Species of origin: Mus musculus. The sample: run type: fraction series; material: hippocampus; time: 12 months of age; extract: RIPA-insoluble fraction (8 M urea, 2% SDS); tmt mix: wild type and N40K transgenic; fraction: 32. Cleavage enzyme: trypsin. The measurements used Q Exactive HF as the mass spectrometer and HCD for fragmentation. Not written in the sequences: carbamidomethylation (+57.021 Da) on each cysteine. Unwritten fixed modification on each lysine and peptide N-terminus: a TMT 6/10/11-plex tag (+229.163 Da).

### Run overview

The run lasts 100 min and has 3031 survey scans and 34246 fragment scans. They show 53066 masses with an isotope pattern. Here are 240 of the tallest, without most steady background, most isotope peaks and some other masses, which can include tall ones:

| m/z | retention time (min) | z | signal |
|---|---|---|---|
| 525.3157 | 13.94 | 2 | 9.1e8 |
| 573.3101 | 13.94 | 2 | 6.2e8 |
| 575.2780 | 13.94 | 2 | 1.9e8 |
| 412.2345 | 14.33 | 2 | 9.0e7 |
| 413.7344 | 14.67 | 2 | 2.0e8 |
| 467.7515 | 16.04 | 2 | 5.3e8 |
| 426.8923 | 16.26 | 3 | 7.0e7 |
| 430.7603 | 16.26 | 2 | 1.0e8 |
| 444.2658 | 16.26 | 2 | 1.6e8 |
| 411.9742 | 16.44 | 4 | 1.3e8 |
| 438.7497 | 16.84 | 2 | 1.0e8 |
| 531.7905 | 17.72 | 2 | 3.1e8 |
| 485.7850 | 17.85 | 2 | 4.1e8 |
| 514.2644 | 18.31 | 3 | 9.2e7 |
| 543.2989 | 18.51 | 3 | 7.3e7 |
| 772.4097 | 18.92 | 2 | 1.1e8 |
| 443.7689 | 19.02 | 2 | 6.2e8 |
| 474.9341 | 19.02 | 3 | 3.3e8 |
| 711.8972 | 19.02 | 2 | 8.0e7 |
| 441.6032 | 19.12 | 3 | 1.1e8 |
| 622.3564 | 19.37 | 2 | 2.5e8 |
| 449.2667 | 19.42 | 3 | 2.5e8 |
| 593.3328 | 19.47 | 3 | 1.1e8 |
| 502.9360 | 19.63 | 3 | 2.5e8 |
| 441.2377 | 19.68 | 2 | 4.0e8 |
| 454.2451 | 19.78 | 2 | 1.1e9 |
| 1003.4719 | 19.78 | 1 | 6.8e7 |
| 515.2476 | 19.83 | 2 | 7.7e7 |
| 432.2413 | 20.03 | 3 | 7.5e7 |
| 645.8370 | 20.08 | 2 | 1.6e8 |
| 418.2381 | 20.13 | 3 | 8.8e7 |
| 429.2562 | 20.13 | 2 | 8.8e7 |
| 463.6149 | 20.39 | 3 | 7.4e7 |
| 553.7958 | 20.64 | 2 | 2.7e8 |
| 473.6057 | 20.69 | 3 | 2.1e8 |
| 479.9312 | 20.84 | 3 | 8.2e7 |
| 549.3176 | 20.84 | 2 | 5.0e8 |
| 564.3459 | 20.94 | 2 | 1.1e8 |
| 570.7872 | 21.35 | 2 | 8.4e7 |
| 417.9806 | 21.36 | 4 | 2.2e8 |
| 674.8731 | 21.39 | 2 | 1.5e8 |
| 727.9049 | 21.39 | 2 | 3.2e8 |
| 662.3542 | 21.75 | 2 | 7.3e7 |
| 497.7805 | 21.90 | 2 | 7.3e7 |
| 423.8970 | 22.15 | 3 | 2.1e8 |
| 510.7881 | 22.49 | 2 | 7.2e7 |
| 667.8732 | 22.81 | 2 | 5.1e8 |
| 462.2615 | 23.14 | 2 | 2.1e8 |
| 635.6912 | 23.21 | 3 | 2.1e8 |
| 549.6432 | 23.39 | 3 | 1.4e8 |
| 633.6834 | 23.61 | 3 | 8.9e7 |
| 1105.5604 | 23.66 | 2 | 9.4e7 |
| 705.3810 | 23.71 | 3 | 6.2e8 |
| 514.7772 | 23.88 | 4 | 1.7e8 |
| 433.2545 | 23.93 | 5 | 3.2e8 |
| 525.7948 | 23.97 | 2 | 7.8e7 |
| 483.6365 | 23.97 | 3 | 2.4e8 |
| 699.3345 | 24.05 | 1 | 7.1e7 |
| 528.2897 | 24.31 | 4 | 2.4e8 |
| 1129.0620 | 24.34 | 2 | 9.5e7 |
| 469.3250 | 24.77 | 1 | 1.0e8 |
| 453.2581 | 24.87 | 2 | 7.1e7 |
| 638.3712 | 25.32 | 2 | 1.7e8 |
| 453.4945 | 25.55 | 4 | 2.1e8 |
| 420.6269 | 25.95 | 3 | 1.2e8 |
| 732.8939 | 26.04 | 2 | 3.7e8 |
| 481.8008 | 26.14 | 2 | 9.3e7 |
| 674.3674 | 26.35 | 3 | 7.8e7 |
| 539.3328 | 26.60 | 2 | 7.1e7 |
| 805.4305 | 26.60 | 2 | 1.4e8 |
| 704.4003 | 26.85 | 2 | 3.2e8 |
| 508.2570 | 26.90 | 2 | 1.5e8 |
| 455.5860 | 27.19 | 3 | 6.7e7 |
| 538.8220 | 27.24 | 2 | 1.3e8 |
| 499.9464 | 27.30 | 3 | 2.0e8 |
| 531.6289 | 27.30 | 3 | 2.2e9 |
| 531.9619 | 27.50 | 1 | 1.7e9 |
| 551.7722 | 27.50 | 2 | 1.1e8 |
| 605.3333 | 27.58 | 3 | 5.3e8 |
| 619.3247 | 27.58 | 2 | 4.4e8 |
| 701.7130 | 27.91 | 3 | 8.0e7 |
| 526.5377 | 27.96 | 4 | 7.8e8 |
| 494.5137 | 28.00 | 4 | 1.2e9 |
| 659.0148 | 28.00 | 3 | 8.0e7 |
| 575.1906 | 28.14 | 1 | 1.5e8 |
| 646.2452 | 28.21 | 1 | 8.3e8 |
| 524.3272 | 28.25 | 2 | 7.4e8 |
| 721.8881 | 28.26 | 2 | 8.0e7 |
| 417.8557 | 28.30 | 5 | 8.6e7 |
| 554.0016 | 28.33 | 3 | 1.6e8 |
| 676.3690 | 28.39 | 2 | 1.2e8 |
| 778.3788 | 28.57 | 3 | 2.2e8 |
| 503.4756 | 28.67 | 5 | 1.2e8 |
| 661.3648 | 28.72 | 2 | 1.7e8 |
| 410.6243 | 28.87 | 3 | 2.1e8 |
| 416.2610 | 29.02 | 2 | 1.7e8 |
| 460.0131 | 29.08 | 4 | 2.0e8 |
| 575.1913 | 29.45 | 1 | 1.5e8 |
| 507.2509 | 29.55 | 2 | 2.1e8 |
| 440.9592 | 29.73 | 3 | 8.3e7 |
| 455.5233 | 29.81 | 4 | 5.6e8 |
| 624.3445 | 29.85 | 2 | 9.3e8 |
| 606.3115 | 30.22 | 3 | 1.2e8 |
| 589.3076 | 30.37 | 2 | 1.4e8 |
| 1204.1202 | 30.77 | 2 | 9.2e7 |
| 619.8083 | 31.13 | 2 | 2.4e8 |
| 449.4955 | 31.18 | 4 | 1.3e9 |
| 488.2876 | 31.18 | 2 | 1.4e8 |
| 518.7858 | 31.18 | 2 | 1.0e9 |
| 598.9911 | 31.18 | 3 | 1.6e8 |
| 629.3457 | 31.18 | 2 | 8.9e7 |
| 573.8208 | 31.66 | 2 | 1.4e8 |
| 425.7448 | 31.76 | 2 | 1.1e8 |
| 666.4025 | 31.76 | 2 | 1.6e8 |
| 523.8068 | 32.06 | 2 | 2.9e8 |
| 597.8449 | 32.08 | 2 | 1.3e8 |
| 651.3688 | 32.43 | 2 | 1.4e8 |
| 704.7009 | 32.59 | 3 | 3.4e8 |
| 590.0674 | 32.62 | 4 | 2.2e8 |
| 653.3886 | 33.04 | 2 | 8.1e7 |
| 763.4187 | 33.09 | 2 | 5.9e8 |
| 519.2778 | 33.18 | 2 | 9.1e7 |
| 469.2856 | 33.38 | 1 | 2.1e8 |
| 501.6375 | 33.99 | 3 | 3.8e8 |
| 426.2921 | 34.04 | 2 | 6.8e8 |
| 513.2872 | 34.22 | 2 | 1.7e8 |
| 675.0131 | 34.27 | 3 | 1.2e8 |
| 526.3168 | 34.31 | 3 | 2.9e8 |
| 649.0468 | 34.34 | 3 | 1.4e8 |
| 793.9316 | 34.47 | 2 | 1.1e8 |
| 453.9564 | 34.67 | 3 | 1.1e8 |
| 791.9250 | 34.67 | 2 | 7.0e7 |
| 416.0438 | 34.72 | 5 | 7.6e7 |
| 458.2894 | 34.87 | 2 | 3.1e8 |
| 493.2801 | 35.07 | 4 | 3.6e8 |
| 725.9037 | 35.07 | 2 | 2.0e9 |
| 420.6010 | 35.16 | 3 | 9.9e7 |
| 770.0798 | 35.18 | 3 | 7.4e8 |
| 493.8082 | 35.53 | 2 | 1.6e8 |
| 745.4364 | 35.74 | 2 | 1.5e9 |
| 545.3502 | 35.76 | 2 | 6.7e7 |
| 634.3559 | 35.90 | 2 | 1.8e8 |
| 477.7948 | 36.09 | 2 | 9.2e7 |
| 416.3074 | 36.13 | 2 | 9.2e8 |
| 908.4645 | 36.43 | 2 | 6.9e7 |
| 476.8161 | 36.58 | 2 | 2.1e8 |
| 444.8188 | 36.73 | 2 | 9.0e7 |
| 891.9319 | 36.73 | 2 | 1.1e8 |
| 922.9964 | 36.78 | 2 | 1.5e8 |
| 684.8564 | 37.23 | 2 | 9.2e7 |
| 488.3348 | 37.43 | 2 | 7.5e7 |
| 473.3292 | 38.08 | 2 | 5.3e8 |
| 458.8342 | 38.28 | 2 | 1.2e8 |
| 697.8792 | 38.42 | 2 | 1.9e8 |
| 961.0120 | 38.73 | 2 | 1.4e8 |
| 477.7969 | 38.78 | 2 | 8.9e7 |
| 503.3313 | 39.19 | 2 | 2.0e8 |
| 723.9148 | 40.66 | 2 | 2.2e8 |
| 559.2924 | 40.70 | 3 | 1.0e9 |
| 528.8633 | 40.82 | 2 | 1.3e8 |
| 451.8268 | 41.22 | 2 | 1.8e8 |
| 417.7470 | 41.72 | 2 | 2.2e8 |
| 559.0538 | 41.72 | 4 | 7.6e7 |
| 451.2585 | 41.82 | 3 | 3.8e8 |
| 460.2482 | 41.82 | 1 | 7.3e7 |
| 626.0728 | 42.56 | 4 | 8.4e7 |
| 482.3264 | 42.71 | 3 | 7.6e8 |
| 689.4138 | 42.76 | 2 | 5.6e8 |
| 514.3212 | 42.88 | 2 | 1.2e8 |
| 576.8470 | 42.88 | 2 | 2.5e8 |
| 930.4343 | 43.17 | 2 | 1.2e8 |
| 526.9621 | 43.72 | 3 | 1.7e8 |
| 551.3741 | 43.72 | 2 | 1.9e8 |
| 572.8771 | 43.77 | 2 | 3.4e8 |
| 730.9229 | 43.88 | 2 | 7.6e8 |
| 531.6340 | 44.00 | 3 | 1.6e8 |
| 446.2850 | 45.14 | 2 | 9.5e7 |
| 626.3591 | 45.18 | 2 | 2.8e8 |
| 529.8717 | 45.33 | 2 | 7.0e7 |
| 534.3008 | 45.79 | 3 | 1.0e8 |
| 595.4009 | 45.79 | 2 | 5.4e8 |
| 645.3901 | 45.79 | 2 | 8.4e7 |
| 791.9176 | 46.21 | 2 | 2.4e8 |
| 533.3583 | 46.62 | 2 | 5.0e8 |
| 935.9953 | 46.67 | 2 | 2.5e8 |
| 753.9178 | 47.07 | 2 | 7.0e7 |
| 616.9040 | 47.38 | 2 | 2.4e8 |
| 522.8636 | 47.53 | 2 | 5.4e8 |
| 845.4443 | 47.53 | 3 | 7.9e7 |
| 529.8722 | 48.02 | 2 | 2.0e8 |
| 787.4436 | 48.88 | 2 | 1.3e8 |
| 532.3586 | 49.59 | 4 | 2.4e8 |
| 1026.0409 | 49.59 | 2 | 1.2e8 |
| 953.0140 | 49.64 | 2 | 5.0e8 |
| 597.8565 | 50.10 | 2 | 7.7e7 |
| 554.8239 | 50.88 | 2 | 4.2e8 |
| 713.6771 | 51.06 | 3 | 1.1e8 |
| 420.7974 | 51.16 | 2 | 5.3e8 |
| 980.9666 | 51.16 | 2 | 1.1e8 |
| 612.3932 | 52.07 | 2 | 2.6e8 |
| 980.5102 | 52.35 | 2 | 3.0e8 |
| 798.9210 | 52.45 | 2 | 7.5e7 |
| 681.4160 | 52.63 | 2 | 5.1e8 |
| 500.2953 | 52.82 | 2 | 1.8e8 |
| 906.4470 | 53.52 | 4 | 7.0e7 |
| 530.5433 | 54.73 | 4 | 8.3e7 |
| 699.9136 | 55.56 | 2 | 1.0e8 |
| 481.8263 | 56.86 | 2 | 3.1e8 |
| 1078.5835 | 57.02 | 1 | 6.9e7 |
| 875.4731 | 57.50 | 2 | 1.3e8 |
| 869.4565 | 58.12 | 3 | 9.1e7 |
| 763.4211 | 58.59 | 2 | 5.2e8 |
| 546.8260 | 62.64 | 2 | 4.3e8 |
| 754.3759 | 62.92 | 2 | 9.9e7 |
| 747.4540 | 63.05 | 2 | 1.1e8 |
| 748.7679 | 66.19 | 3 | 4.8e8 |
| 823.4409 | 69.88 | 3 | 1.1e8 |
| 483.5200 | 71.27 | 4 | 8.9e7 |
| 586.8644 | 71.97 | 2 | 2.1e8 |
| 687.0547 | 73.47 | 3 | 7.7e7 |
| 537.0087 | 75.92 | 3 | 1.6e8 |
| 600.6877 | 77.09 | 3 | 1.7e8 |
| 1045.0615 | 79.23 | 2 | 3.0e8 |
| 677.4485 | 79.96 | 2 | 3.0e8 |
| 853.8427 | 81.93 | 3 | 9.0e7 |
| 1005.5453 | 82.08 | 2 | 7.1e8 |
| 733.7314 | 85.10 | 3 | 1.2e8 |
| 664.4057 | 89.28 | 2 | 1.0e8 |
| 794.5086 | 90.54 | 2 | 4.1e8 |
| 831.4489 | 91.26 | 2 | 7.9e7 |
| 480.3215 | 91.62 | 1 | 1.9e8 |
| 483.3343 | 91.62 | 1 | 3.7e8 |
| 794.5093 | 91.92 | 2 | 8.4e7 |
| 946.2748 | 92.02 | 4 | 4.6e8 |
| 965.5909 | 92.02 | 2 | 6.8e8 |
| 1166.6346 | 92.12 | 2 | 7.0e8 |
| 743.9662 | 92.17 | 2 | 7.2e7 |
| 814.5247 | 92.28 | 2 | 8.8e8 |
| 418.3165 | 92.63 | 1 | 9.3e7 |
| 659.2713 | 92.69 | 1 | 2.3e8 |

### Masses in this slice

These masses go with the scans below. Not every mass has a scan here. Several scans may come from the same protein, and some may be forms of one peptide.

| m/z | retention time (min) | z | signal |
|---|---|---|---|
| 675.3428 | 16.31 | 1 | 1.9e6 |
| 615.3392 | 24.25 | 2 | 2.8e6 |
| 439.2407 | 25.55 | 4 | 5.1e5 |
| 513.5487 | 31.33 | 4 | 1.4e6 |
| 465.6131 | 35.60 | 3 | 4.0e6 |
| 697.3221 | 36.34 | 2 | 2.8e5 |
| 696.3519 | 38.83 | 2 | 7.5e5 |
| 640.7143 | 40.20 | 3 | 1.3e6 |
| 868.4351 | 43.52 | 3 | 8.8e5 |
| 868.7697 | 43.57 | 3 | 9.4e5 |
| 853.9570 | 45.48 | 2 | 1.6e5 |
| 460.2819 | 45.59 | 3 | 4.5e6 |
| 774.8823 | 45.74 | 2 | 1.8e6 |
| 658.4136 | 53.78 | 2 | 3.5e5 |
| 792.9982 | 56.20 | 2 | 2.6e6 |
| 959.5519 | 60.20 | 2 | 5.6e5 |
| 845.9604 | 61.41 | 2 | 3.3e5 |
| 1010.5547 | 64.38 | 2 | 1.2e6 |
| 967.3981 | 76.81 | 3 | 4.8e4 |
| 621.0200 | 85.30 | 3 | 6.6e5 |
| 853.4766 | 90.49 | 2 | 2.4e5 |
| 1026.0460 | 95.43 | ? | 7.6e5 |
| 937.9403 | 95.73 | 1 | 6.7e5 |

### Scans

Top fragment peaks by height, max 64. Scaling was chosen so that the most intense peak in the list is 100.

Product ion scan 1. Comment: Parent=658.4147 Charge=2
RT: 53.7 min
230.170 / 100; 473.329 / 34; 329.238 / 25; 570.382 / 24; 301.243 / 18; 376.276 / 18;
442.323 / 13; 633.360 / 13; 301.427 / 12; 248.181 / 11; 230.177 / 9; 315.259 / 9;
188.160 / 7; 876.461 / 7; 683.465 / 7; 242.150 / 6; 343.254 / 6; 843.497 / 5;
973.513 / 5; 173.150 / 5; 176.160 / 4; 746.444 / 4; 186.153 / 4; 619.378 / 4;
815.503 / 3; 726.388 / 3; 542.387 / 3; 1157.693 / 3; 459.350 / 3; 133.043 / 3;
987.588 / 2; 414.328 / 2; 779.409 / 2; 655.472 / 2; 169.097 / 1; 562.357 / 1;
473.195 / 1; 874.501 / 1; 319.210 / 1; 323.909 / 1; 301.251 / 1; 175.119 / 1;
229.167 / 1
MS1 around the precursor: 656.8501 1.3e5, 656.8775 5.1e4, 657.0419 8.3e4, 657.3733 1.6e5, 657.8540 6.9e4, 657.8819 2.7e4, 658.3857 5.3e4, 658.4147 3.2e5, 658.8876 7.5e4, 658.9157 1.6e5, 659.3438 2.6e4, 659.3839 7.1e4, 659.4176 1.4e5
Suggested sequence: VLQICPK 99%
Protein: Voltage-gated delayed rectifier potassium channel KCNH1 (Kcnh1, Q60603)
Assignments:
133.043 → immonium C(cam)
230.170 → tag ion
242.150 → internal LQ
301.243 → a1
329.238 → b1
376.276 → y1
414.328 → a2
442.323 → b2
473.329 → y2
542.387 → a3
570.382 → b3
633.360 → y3
655.472 → a4
683.465 → b4
746.444 → y4
815.503 → a5
843.497 → b5
874.501 → y5
987.588 → y6

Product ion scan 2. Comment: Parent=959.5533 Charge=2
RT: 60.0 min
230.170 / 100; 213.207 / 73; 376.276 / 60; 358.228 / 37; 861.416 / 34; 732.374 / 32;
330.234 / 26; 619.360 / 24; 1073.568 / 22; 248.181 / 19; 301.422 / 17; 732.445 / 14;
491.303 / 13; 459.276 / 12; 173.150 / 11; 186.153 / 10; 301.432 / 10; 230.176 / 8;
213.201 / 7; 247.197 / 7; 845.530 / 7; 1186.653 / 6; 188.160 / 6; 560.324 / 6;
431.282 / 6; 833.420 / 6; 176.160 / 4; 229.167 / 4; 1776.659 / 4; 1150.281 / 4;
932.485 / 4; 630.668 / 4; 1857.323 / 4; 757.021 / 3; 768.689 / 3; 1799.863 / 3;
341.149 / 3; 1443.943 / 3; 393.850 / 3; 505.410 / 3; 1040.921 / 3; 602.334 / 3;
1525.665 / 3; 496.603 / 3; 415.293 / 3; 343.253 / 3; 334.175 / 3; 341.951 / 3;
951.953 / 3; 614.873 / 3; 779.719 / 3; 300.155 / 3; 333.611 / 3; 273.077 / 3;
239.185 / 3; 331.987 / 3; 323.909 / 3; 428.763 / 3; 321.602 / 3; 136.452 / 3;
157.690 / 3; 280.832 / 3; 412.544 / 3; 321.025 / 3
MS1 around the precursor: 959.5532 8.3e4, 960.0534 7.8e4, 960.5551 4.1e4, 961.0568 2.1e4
Suggested sequence: QTTGDEVLIIQDK 99%
Protein: Dystonin (Dst, Q91ZU6)
Assignments:
230.170 → tag ion
330.234 → a1
358.228 → b1
376.276 → y1
431.282 → a2
459.276 → b2
491.303 → y2
560.324 → b3
602.334 → y3-NH3
619.360 → y3
732.374 → b5
732.445 → y4
833.420 → a6
845.530 → y5
861.416 → b6
1073.568 → b8
1186.653 → b9

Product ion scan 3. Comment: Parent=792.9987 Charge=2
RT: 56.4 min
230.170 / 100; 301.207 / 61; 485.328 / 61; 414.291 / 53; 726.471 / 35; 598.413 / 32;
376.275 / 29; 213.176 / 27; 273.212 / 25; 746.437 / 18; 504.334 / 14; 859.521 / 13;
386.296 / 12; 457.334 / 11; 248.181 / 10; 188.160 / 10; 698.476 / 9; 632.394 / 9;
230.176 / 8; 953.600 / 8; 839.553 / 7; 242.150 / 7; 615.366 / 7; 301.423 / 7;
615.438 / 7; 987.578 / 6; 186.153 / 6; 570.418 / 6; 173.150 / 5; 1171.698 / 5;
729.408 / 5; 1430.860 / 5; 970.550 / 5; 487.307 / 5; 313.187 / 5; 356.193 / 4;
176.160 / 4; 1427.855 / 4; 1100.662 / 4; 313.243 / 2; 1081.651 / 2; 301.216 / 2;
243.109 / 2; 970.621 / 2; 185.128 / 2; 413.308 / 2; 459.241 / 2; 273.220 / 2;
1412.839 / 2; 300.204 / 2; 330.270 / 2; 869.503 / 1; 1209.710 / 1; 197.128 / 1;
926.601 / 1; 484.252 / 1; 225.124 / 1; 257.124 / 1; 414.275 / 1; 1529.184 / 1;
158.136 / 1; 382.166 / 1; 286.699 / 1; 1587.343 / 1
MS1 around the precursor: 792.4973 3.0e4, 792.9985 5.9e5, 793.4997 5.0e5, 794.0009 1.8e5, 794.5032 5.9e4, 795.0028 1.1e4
Suggested sequence: ALALQLNQQK 99%
Protein: Dystonin (Dst, Q91ZU6)
Assignments:
185.128 → internal LA
230.170 → tag ion
242.150 → internal LQ
243.109 → internal NQ
257.124 → internal QQ
273.212 → a1
301.207 → b1
313.187 → internal ALQ
356.193 → internal QLN
376.275 → y1
386.296 → a2
414.291 → b2
457.334 → a3
484.252 → internal QLNQ
485.328 → b3
487.307 → y2-NH3
504.334 → y2
570.418 → a4
598.413 → b4
615.366 → y3-NH3
632.394 → y3
698.476 → a5
726.471 → b5
729.408 → y4-NH3
746.437 → y4
839.553 → b6
859.521 → y5
953.600 → b7
970.550 → y6-NH3
987.578 → y6
1081.651 → b8
1100.662 → y7
1171.698 → y8
1209.710 → b9

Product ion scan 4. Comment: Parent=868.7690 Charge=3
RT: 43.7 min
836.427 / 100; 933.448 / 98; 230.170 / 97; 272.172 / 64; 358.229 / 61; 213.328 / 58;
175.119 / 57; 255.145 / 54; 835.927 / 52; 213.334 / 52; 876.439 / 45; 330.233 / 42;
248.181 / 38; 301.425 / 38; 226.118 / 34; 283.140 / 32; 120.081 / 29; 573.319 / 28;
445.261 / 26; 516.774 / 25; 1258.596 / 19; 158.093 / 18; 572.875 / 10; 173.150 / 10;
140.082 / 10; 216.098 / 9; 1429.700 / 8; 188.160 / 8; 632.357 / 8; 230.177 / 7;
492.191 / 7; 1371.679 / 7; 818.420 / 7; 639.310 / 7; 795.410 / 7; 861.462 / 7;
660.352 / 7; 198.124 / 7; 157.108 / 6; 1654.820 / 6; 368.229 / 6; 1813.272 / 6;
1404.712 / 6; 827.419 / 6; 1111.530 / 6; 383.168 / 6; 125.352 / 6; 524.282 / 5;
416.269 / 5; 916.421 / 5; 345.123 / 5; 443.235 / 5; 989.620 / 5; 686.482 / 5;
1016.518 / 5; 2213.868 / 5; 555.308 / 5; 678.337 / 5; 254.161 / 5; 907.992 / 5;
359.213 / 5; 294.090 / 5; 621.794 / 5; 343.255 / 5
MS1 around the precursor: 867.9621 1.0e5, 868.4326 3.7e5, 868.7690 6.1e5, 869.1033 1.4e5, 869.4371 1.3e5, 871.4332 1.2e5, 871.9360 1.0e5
Suggested sequence: QSQSTGDPQGLQDRPSCFIPR selected as M+1 99%
Protein: Protein Shroom2 (Shroom2, A2ALU4)
Assignments:
120.081 → immonium F
157.108 → y1-H2O
158.093 → y1-NH3
175.119 → y1
198.124 → internal PQ-CO
216.098 → internal SQ
226.118 → internal PQ
230.170 → tag ion
254.161 → y2-H2O
255.145 → y2-NH3
272.172 → y2
283.140 → internal PQG
330.233 → a1
345.123 → internal PSC
358.229 → b1
368.229 → y3-NH3
445.261 → b2
492.191 → internal PSCF
516.774 → y8^2
524.282 → internal PQGLQ
555.308 → b3-H2O
573.319 → b3
632.357 → a4
639.310 → internal PQGLQD
660.352 → b4
818.420 → b6
827.419 → y14-NH3^2
835.927 → y14^2
836.427 → y14^2 M+1
876.439 → y7
916.421 → b7-NH3
933.448 → b7
1258.596 → y10-NH3
1371.679 → y11-NH3

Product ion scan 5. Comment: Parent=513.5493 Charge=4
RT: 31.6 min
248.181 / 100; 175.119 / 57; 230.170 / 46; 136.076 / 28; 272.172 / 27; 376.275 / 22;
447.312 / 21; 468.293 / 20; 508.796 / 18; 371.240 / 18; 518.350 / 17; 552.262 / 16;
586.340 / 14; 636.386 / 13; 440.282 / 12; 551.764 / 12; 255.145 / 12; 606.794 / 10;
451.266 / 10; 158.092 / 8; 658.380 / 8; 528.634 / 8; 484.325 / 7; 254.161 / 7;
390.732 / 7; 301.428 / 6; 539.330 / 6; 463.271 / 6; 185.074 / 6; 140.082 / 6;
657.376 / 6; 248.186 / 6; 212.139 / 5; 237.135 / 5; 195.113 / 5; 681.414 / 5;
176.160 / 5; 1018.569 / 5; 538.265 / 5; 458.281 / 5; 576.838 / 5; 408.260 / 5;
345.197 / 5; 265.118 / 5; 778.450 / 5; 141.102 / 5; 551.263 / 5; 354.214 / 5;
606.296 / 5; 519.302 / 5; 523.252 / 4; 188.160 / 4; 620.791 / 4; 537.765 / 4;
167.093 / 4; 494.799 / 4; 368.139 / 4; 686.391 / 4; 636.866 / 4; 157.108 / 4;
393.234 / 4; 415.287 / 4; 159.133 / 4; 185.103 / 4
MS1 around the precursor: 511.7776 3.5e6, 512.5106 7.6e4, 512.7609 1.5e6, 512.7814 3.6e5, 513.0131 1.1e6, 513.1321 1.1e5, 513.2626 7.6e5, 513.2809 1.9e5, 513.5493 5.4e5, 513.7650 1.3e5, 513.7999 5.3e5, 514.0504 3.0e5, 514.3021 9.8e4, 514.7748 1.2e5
Suggested sequence: ARPPEPRPPSTPAPPVR 90%
Protein: Protein Shroom2 (Shroom2, A2ALU4)
Assignments:
157.108 → y1-H2O
158.092 → y1-NH3
175.119 → y1
230.170 → tag ion
354.214 → y3-NH3
371.240 → y3
390.732 → b5^2
440.282 → b2-NH3
451.266 → y4-NH3
468.293 → y4
508.796 → b7-NH3^2
528.634 → b13^3
539.330 → y5
636.386 → y6
1018.569 → y10

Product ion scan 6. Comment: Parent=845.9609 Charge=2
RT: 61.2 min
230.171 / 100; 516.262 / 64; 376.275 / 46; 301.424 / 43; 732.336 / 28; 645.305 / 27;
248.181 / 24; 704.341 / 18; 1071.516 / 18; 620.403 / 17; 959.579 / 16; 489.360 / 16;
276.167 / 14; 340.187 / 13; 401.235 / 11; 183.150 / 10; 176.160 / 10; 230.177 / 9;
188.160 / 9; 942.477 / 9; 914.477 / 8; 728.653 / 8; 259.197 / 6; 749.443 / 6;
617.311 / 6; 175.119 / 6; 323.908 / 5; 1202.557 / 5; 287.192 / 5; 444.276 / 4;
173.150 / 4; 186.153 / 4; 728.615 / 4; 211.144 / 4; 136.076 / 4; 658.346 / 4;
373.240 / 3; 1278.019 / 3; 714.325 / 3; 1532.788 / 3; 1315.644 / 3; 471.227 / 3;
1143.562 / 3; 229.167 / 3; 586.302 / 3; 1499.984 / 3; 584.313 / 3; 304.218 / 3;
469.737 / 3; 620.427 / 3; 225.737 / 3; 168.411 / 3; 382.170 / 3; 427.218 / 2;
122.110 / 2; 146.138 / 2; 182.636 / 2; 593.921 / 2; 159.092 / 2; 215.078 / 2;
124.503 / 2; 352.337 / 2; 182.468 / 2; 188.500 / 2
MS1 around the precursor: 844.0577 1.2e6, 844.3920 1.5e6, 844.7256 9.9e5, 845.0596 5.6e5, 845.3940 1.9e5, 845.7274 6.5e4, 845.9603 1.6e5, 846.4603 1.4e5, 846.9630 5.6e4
Suggested sequence: GNDESPIEMIK 99%
Protein: WD repeat-containing protein 11 (Wdr11, Q8K1X1)
Assignments:
183.150 → internal PI-CO
211.144 → internal PI
230.171 → tag ion
259.197 → a1
287.192 → b1
340.187 → internal PIE
373.240 → a2
376.275 → y1
401.235 → b2
427.218 → internal ESPI
471.227 → internal PIEM
489.360 → y2
516.262 → b3
584.313 → internal PIEMI
617.311 → a4
620.403 → y3
645.305 → b4
704.341 → a5
714.325 → b5-H2O
732.336 → b5
749.443 → y4
914.477 → a7
942.477 → b7
959.579 → y6
1071.516 → b8
1202.557 → b9
1315.644 → b10

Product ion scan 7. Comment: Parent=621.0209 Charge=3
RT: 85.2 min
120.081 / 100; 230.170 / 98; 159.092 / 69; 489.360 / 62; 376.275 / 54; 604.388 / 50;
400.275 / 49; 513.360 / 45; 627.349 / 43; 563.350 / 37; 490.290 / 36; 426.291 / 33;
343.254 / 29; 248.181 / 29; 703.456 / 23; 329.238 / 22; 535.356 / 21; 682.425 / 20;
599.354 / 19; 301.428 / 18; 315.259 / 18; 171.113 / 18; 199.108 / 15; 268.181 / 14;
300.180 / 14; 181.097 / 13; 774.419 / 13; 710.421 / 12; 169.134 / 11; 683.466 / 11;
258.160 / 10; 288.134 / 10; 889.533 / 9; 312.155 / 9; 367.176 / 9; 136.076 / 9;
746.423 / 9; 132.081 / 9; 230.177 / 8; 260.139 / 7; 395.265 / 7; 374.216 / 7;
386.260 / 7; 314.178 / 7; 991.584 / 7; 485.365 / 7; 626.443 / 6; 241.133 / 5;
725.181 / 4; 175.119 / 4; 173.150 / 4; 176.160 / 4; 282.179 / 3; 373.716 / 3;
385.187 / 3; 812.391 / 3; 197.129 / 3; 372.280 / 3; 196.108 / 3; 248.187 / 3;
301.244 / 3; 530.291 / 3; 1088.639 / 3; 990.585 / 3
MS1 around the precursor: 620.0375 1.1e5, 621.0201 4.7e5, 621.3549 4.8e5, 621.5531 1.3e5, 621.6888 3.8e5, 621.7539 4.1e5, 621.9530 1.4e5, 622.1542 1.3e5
Suggested sequence: IM[Oxidation]HFPTWVDLK 99%
Protein: ATP-dependent RNA helicase DDX1 (Ddx1, Q91VR5)
Assignments:
120.081 → immonium F
159.092 → immonium W
171.113 → internal PT-CO
181.097 → internal PT-H2O
199.108 → internal PT
230.170 → tag ion
260.139 → internal TW-CO
288.134 → internal TW
314.178 → b3^2
315.259 → a1
343.254 → b1
367.176 → internal PTW-H2O
376.275 → y1
385.187 → internal PTW
426.291 → b2-CH4SO
489.360 → y2
490.290 → b2
563.350 → b3-CH4SO
599.354 → a3
604.388 → y3
627.349 → b3
703.456 → y4
710.421 → b4-CH4SO
746.423 → a4
774.419 → b4
889.533 → y5
990.585 → y6

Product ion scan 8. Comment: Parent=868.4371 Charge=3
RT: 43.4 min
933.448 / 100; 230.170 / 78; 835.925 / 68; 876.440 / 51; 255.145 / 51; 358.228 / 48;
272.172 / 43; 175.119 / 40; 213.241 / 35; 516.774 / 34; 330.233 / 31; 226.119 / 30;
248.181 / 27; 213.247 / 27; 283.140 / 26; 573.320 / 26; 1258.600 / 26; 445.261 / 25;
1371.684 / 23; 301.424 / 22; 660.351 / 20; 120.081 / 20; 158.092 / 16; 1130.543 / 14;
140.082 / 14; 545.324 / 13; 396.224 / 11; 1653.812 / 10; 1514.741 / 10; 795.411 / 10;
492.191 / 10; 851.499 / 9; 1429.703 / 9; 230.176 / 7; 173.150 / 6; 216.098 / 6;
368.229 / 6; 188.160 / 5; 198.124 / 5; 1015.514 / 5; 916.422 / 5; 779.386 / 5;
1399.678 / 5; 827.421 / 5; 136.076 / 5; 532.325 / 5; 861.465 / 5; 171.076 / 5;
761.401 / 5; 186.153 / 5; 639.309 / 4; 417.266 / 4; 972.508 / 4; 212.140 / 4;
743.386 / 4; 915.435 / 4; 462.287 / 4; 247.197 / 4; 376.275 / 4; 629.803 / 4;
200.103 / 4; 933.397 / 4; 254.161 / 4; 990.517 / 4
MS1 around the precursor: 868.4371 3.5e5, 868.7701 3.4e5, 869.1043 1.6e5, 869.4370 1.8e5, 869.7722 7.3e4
Suggested sequence: QSQSTGDPQGLQDRPSCFIPR 99%
Protein: Protein Shroom2 (Shroom2, A2ALU4)
Assignments:
120.081 → immonium F
158.092 → y1-NH3
175.119 → y1
198.124 → internal PQ-CO
216.098 → internal SQ
226.119 → internal PQ
230.170 → tag ion
254.161 → y2-H2O
255.145 → y2-NH3
272.172 → y2
283.140 → internal PQG
330.233 → a1
358.228 → b1
368.229 → y3-NH3
396.224 → internal PQGL
417.266 → a2
445.261 → b2
492.191 → internal PSCF
516.774 → y8^2
532.325 → y4
545.324 → a3
573.320 → b3
629.803 → y10-NH3^2
639.309 → internal PQGLQD
660.351 → b4
743.386 → b5-H2O
761.401 → b5
779.386 → y6
835.925 → y14^2
876.440 → y7
915.435 → b7-H2O
916.422 → b7-NH3
933.448 → b7
1015.514 → y8-NH3
1130.543 → y9-NH3
1258.600 → y10-NH3
1371.684 → y11-NH3
1653.812 → y14-NH3

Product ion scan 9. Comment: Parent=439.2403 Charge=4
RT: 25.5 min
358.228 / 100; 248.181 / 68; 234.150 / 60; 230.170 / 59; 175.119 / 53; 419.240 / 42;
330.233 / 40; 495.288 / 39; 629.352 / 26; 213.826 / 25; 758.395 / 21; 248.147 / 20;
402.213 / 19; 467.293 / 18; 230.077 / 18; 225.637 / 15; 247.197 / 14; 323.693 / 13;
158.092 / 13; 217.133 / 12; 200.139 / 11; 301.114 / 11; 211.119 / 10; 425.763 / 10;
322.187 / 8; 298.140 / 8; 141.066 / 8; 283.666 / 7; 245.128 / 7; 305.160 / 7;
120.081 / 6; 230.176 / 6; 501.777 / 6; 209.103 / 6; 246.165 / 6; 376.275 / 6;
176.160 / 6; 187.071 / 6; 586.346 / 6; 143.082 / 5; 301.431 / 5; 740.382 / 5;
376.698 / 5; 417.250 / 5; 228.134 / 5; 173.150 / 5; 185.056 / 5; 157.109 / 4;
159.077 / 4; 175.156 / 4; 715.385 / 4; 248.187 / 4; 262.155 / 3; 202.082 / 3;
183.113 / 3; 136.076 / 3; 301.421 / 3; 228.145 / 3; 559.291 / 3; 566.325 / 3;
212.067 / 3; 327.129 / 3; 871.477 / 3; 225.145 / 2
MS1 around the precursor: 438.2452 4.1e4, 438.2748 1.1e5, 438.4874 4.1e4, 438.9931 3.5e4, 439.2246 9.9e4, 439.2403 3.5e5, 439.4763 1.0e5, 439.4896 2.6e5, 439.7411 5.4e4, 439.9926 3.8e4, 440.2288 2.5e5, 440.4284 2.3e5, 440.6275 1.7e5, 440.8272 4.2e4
Suggested sequence: QHAADNLEARPFR 99%
Protein: SPATS2-like protein (Spats2l, Q91WJ7)
Assignments:
120.081 → immonium F
143.082 → internal AA
157.109 → y1-H2O
158.092 → y1-NH3
159.077 → internal AD-CO
175.119 → y1
187.071 → internal AD
200.139 → internal NL-CO
202.082 → internal DN-CO
209.103 → internal HA
217.133 → internal PF-CO
228.134 → internal NL
228.145 → internal AR
230.077 → internal DN
230.170 → tag ion
245.128 → internal PF
248.147 → b2^2
283.666 → b3^2
301.114 → internal ADN
305.160 → y2-NH3
322.187 → y2
323.693 → y5^2
330.233 → a1
358.228 → b1
376.698 → b5^2
402.213 → y3-NH3
419.240 → y3
467.293 → a2
495.288 → b2
501.777 → y8^2
559.291 → y9^2
566.325 → b3
629.352 → y5-NH3
758.395 → y6-NH3
871.477 → y7-NH3

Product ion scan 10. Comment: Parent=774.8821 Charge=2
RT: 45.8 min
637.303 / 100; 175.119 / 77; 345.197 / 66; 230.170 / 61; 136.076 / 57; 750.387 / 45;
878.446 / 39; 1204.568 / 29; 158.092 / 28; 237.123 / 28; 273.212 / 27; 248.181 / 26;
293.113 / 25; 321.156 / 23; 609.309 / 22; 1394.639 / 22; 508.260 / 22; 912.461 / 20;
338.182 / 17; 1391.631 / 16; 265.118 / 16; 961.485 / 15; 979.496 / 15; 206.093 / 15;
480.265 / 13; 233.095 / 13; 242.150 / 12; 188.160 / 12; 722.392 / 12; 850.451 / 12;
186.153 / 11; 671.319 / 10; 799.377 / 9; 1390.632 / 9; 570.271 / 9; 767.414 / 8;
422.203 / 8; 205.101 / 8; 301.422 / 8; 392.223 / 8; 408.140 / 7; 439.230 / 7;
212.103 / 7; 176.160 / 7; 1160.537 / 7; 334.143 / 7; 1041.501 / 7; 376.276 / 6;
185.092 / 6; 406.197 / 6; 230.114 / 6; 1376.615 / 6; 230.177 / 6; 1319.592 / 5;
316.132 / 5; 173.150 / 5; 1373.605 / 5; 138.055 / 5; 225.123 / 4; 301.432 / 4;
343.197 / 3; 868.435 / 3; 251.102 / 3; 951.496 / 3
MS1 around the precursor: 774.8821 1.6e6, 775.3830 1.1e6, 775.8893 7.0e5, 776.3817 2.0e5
Suggested sequence: DYELQTMTYR 99%
Protein: Dystonin (Dst, Q91ZU6)
Assignments:
136.076 → immonium Y
158.092 → y1-NH3
175.119 → y1
205.101 → internal TM-CO
212.103 → internal QT-H2O
230.114 → internal QT
230.170 → tag ion
233.095 → internal TM
237.123 → internal TY-CO
242.150 → internal LQ
265.118 → internal TY
293.113 → internal YE
316.132 → internal TMT-H2O
321.156 → y2-NH3
334.143 → internal TMT
338.182 → y2
343.197 → internal LQT
345.197 → b1
406.197 → internal YEL
422.203 → y3-NH3
439.230 → y3
480.265 → a2
508.260 → b2
570.271 → y4
609.309 → a3
637.303 → b3
671.319 → y5
722.392 → a4
750.387 → b4
799.377 → y6
850.451 → a5
878.446 → b5
912.461 → y7
951.496 → a6
961.485 → b6-H2O
979.496 → b6
1041.501 → y8
1204.568 → y9

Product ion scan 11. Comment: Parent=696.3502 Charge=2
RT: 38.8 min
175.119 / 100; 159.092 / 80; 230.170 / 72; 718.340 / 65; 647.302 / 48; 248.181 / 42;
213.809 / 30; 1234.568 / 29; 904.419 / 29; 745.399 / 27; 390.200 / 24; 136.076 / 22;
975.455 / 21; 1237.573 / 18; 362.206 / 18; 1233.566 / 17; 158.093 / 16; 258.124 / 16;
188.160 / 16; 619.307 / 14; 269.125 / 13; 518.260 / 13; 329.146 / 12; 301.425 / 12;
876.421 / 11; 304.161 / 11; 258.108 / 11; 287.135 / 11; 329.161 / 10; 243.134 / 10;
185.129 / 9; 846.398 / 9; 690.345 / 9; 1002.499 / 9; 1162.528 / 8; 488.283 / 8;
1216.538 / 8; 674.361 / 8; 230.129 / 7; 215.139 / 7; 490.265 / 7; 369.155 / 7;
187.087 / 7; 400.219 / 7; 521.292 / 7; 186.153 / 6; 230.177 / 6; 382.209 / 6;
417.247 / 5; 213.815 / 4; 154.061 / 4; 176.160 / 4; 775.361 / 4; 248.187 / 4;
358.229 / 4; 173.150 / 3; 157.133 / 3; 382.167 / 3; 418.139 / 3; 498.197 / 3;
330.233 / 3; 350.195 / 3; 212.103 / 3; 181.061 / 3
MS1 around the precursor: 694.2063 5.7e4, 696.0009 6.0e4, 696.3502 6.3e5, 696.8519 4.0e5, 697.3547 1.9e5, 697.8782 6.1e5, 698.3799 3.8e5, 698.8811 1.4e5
Suggested sequence: CQEAWALER 99%
Protein: Rho family-interacting cell polarization regulator 1 (Ripor1, Q68FE6)
Assignments:
157.133 → internal AL-CO
158.093 → y1-NH3
159.092 → immonium W
175.119 → y1
185.129 → internal AL
215.139 → internal LE-CO
230.129 → internal AW-CO
230.170 → tag ion
243.134 → internal LE
258.108 → internal QE
258.124 → internal AW
287.135 → y2-NH3
304.161 → y2
329.146 → internal QEA
329.161 → internal AWA
362.206 → a1
390.200 → b1
400.219 → y3-NH3
417.247 → y3
488.283 → y4
490.265 → a2
518.260 → b2
619.307 → a3
647.302 → b3
674.361 → y5
690.345 → a4
718.340 → b4
745.399 → y6
876.421 → a5
904.419 → b5
975.455 → b6
1002.499 → y8

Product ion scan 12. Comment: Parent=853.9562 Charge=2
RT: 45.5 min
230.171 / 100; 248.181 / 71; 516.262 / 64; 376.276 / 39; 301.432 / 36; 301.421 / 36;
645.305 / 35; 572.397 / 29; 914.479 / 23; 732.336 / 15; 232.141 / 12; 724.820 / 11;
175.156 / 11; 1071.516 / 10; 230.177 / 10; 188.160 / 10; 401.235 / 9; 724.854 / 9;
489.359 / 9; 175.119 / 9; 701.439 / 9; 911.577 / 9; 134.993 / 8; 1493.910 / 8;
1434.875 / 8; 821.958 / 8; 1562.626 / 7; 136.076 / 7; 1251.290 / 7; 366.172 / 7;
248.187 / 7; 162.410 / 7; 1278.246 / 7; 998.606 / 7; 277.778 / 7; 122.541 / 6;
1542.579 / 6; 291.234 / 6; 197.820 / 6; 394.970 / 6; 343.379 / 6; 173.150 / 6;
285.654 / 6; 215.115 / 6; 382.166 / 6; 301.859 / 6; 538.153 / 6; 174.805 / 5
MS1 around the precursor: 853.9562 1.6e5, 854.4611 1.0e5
Compared with scan 6, the neutral mass is about 15.99 Da heavier. The peaks in common include scan 6's b2, b3, b4, b5, b8, y1 and y2.
Suggested sequence: GNDESPIEM[Oxidation]IK 99%
Protein: WD repeat-containing protein 11 (Wdr11, Q8K1X1)
Assignments:
230.171 → tag ion
376.276 → y1
401.235 → b2
489.359 → y2
516.262 → b3
572.397 → y3-CH4SO
645.305 → b4
701.439 → y4-CH4SO
732.336 → b5
821.958 → p-CH4SO^2
911.577 → y6-CH4SO
998.606 → y7-CH4SO
1071.516 → b8

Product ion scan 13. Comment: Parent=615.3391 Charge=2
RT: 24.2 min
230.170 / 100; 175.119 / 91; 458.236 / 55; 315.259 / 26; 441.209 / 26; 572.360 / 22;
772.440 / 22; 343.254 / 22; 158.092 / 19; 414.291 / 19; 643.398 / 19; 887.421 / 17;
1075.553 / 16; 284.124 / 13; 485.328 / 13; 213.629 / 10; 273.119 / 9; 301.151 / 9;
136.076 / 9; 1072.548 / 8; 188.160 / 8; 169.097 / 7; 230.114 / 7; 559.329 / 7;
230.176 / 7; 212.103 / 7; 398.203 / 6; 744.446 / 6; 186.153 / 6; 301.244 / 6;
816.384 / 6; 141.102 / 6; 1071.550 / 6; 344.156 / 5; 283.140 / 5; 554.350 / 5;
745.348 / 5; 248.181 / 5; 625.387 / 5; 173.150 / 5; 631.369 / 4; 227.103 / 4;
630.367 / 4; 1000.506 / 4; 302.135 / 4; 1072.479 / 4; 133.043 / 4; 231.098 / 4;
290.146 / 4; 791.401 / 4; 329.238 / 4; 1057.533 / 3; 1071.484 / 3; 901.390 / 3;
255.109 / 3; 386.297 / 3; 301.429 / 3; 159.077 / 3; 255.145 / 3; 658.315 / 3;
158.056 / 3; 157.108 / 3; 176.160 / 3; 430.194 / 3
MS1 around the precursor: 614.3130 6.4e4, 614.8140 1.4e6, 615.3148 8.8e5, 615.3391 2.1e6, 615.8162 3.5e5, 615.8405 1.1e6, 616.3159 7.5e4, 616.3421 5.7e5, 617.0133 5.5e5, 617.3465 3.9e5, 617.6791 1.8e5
Suggested sequence: IAASAEPADR 99%
Protein: Dystonin (Dst, Q91ZU6)
Assignments:
141.102 → internal PA-CO
157.108 → y1-H2O
158.092 → y1-NH3
159.077 → internal AS
169.097 → internal PA
175.119 → y1
212.103 → internal AAS-H2O
227.103 → internal EP
230.114 → internal AAS
230.170 → tag ion
273.119 → y2-NH3
284.124 → internal PAD
290.146 → y2
301.151 → internal AASA
315.259 → a1
343.254 → b1
344.156 → y3-NH3
386.297 → a2
414.291 → b2
441.209 → y4-NH3
458.236 → y4
485.328 → b3
554.350 → b4-H2O
572.360 → b4
625.387 → b5-H2O
643.398 → b5
658.315 → y6
744.446 → a6
745.348 → y7
772.440 → b6
816.384 → y8
887.421 → y9

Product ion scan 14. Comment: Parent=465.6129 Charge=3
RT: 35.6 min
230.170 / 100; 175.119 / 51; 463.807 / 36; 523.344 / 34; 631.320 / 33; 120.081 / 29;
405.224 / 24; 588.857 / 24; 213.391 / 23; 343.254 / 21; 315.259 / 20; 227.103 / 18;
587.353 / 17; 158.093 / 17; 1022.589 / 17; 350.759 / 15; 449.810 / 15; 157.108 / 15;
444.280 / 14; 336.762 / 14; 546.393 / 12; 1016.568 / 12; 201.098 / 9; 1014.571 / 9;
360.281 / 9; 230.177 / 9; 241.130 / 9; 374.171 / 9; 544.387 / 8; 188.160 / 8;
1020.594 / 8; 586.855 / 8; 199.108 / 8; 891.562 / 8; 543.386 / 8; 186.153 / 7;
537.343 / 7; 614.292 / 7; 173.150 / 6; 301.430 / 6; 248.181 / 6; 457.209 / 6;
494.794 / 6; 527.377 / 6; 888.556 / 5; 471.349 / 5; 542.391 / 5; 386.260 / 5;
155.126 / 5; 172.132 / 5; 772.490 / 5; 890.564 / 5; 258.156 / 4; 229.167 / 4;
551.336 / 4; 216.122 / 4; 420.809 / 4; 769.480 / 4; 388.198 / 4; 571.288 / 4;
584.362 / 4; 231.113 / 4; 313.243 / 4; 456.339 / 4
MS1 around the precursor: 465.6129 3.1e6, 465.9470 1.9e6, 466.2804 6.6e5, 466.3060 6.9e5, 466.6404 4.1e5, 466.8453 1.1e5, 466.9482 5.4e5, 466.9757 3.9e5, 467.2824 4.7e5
Suggested sequence: LKPEFM[Oxidation]R 95%
Protein: 1-phosphatidylinositol 4,5-bisphosphate phosphodiesterase beta-1 (Plcb1, Q9Z1B3) (or a close relative)
Assignments:
120.081 → immonium F
157.108 → y1-H2O
158.093 → y1-NH3
175.119 → y1
230.170 → tag ion
258.156 → y2-CH4SO
315.259 → a1
343.254 → b1
350.759 → b2^2
374.171 → internal PEF
405.224 → y3-CH4SO
444.280 → p-CH4SO^3
463.807 → b4^2
537.343 → b5^2
584.362 → internal KPE
631.320 → y5-CH4SO

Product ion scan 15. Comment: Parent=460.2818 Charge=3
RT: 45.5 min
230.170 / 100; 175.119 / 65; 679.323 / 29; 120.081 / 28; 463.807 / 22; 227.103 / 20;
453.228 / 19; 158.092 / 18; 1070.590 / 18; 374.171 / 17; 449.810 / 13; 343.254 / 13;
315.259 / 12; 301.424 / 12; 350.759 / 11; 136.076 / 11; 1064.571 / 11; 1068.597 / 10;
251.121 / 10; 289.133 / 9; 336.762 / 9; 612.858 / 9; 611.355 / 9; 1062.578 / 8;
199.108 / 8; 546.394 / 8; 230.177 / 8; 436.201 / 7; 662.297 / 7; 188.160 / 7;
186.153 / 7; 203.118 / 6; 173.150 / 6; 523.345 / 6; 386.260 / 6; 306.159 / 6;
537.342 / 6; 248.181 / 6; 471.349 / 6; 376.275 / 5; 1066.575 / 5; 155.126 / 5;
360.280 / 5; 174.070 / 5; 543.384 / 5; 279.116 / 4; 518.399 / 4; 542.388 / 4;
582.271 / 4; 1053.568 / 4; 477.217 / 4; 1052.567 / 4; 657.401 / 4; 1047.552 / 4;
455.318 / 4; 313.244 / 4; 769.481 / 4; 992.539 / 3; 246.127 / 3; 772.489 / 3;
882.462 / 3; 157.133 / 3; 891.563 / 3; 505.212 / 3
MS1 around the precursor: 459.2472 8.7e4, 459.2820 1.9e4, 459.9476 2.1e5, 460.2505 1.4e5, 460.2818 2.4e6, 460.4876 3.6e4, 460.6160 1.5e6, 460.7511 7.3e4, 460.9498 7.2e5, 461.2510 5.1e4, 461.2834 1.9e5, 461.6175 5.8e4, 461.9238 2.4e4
Compared with scan 14, this peptide measures about 15.99 Da lighter. Shared peaks include that scan's b1, b2^2, b4^2, b5^2 and y1.
Suggested sequence: LKPEFMR 99%
Protein: 1-phosphatidylinositol 4,5-bisphosphate phosphodiesterase beta-1 (Plcb1, Q9Z1B3) (or a close relative)
Assignments:
120.081 → immonium F
158.092 → y1-NH3
175.119 → y1
230.170 → tag ion
289.133 → y2-NH3
306.159 → y2
315.259 → a1
343.254 → b1
350.759 → b2^2
374.171 → internal PEF
436.201 → y3-NH3
453.228 → y3
463.807 → b4^2
505.212 → internal PEFM
537.342 → b5^2
582.271 → y4
662.297 → y5-NH3
679.323 → y5

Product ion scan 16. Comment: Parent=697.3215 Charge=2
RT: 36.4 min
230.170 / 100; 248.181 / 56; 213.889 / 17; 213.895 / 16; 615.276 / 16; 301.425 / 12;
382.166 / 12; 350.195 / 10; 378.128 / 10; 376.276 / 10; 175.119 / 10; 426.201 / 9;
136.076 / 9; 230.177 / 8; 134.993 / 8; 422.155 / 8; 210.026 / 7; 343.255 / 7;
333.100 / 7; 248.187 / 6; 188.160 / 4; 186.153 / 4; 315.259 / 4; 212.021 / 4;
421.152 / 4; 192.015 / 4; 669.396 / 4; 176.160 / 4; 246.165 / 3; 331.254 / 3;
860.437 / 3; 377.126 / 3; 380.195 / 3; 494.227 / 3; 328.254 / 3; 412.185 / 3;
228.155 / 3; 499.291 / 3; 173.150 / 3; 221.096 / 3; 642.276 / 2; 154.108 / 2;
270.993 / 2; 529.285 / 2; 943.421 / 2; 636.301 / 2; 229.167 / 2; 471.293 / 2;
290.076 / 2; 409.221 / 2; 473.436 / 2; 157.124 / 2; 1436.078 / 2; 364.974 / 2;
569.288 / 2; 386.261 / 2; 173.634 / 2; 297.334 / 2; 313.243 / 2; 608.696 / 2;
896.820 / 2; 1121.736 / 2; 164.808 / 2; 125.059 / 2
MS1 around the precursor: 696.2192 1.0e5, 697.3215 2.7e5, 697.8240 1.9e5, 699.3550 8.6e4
Suggested sequence: unidentified

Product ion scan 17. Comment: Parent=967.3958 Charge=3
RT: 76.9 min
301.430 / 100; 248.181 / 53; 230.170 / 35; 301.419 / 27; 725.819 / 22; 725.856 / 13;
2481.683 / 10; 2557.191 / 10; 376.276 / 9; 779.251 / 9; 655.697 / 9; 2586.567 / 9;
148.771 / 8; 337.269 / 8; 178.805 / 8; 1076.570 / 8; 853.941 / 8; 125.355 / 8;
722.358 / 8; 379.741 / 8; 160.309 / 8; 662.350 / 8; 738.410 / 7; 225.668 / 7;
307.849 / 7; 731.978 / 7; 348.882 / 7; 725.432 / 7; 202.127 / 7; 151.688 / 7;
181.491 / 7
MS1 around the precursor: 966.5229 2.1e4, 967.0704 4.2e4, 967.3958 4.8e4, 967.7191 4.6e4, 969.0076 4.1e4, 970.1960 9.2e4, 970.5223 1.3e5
Suggested sequence: unidentified

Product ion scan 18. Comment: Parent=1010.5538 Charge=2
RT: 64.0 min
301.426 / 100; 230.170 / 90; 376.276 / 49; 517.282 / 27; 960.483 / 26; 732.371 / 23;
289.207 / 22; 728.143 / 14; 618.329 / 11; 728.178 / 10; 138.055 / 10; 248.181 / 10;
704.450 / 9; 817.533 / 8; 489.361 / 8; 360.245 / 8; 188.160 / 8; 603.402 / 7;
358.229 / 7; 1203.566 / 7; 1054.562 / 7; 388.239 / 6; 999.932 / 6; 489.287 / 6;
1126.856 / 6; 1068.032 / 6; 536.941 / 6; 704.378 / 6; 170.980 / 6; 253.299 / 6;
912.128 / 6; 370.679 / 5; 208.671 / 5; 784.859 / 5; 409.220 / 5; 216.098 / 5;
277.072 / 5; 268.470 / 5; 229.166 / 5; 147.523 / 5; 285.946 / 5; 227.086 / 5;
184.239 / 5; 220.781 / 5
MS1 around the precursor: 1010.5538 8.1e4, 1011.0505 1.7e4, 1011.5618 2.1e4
Suggested sequence: SAETNIDQDITNLK 99%
Protein: Dystonin (Dst, Q91ZU6)
Assignments:
230.170 → tag ion
289.207 → a1
360.245 → a2
376.276 → y1
388.239 → b2
489.287 → a3
489.361 → y2
517.282 → b3
603.402 → y3
618.329 → b4
704.378 → a5
704.450 → y4
732.371 → b5
817.533 → y5
960.483 → b7
1203.566 → b9

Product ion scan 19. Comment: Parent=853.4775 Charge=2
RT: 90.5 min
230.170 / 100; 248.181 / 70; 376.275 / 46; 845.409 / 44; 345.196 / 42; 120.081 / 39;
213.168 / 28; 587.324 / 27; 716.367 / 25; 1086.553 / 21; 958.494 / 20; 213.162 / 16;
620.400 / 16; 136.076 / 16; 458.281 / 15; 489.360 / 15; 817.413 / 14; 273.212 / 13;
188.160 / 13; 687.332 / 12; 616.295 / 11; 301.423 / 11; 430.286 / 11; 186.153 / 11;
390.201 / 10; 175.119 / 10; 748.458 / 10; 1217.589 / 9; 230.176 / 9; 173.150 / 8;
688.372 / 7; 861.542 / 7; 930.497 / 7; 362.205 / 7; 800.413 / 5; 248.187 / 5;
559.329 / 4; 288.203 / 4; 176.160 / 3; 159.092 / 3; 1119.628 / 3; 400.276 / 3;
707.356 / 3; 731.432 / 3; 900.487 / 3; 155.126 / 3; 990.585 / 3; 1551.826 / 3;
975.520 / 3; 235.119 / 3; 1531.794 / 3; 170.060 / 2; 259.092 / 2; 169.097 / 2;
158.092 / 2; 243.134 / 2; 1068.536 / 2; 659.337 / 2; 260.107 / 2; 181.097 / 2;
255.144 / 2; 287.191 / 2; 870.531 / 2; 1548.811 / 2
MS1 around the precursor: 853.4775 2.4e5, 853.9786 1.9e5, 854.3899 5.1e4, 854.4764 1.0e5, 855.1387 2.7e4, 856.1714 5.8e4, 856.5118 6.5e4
Suggested sequence: DLEEEIQMLK 99%
Protein: ELKS/Rab6-interacting/CAST family member 1 (Erc1, Q99MI1)
Assignments:
230.170 → tag ion
243.134 → internal LE
259.092 → internal EE
260.107 → internal QM
345.196 → b1
376.275 → y1
430.286 → a2
458.281 → b2
489.360 → y2
559.329 → a3
587.324 → b3
620.400 → y3
688.372 → a4
716.367 → b4
731.432 → y4-NH3
748.458 → y4
817.413 → a5
845.409 → b5
861.542 → y5
930.497 → a6
958.494 → b6
990.585 → y6
1068.536 → b7-H2O
1086.553 → b7
1119.628 → y7
1217.589 → b8

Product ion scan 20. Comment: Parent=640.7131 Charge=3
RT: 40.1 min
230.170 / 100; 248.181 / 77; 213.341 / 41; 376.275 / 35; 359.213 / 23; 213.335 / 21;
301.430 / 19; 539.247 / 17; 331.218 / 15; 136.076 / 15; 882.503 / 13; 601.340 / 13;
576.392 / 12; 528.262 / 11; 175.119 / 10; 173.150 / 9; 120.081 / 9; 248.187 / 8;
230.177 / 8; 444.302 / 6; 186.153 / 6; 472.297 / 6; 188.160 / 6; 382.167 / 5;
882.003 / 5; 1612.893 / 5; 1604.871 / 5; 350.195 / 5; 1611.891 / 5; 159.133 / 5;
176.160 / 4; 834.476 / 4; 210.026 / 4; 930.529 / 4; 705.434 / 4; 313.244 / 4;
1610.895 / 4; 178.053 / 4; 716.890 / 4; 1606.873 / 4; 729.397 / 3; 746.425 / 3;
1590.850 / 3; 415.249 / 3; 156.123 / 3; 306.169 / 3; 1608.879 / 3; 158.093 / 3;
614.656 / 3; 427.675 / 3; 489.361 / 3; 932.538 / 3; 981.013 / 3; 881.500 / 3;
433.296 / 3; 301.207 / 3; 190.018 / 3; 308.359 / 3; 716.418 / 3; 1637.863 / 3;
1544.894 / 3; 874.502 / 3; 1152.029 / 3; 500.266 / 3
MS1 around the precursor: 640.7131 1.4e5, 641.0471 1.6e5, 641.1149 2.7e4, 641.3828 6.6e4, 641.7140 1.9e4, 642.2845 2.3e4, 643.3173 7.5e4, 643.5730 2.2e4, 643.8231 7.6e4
Suggested sequence: ELEQKEESIK 99%
Protein: Dystonin (Dst, Q91ZU6)
Assignments:
230.170 → tag ion
331.218 → a1
359.213 → b1
376.275 → y1
444.302 → a2
472.297 → b2
489.361 → y2
576.392 → y3
601.340 → b3
705.434 → y4
729.397 → b4
834.476 → y5
1544.894 → y9-NH3

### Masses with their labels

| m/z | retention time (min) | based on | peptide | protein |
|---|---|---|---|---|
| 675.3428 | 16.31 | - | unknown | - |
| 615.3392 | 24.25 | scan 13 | IAASAEPADR | Dst |
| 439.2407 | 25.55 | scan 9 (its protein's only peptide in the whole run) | QHAADNLEARPFR | Spats2l (rests on one peptide) |
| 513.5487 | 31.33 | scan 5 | ARPPEPRPPSTPAPPVR | Shroom2 |
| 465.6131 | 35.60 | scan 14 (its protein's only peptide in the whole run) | LKPEFM[Oxidation]R | Plcb1 (or a close relative) (rests on one peptide) |
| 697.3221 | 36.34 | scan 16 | unknown | - |
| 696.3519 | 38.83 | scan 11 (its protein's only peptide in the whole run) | CQEAWALER | Ripor1 (rests on one peptide) |
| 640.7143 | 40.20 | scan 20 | ELEQKEESIK | Dst |
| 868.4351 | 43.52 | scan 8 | QSQSTGDPQGLQDRPSCFIPR | Shroom2 |
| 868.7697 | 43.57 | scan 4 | QSQSTGDPQGLQDRPSCFIPR selected as M+1 | Shroom2 |
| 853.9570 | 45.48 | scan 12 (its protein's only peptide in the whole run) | GNDESPIEM[Oxidation]IK | Wdr11 (rests on one peptide) |
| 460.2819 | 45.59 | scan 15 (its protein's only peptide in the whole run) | LKPEFMR | Plcb1 (or a close relative) (rests on one peptide) |
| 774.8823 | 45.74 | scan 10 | DYELQTMTYR | Dst |
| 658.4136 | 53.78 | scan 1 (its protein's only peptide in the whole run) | VLQICPK | Kcnh1 (rests on one peptide) |
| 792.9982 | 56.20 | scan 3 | ALALQLNQQK | Dst |
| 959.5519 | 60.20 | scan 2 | QTTGDEVLIIQDK | Dst |
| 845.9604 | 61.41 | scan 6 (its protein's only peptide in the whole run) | GNDESPIEMIK | Wdr11 (rests on one peptide) |
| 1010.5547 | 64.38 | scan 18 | SAETNIDQDITNLK | Dst |
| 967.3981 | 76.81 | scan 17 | unknown | - |
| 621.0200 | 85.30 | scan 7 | IM[Oxidation]HFPTWVDLK | Ddx1 |
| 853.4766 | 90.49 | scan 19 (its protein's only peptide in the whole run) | DLEEEIQMLK | Erc1 (rests on one peptide) |
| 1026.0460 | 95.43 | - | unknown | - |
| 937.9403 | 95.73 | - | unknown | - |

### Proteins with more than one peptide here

- Scans 2, 3, 10, 13, 18 and 20: 6 peptides of Dystonin (Dst, Q91ZU6). These scans cover residues 747-756, 1325-1334, 1363-1372, 5390-5399, 5502-5514 and 6382-6395 of its 7393 residues.
- Scans 4, 5 and 8: 2 peptides of Protein Shroom2 (Shroom2, A2ALU4). These scans cover residues 257-277 and 1144-1160 of its 1481 residues.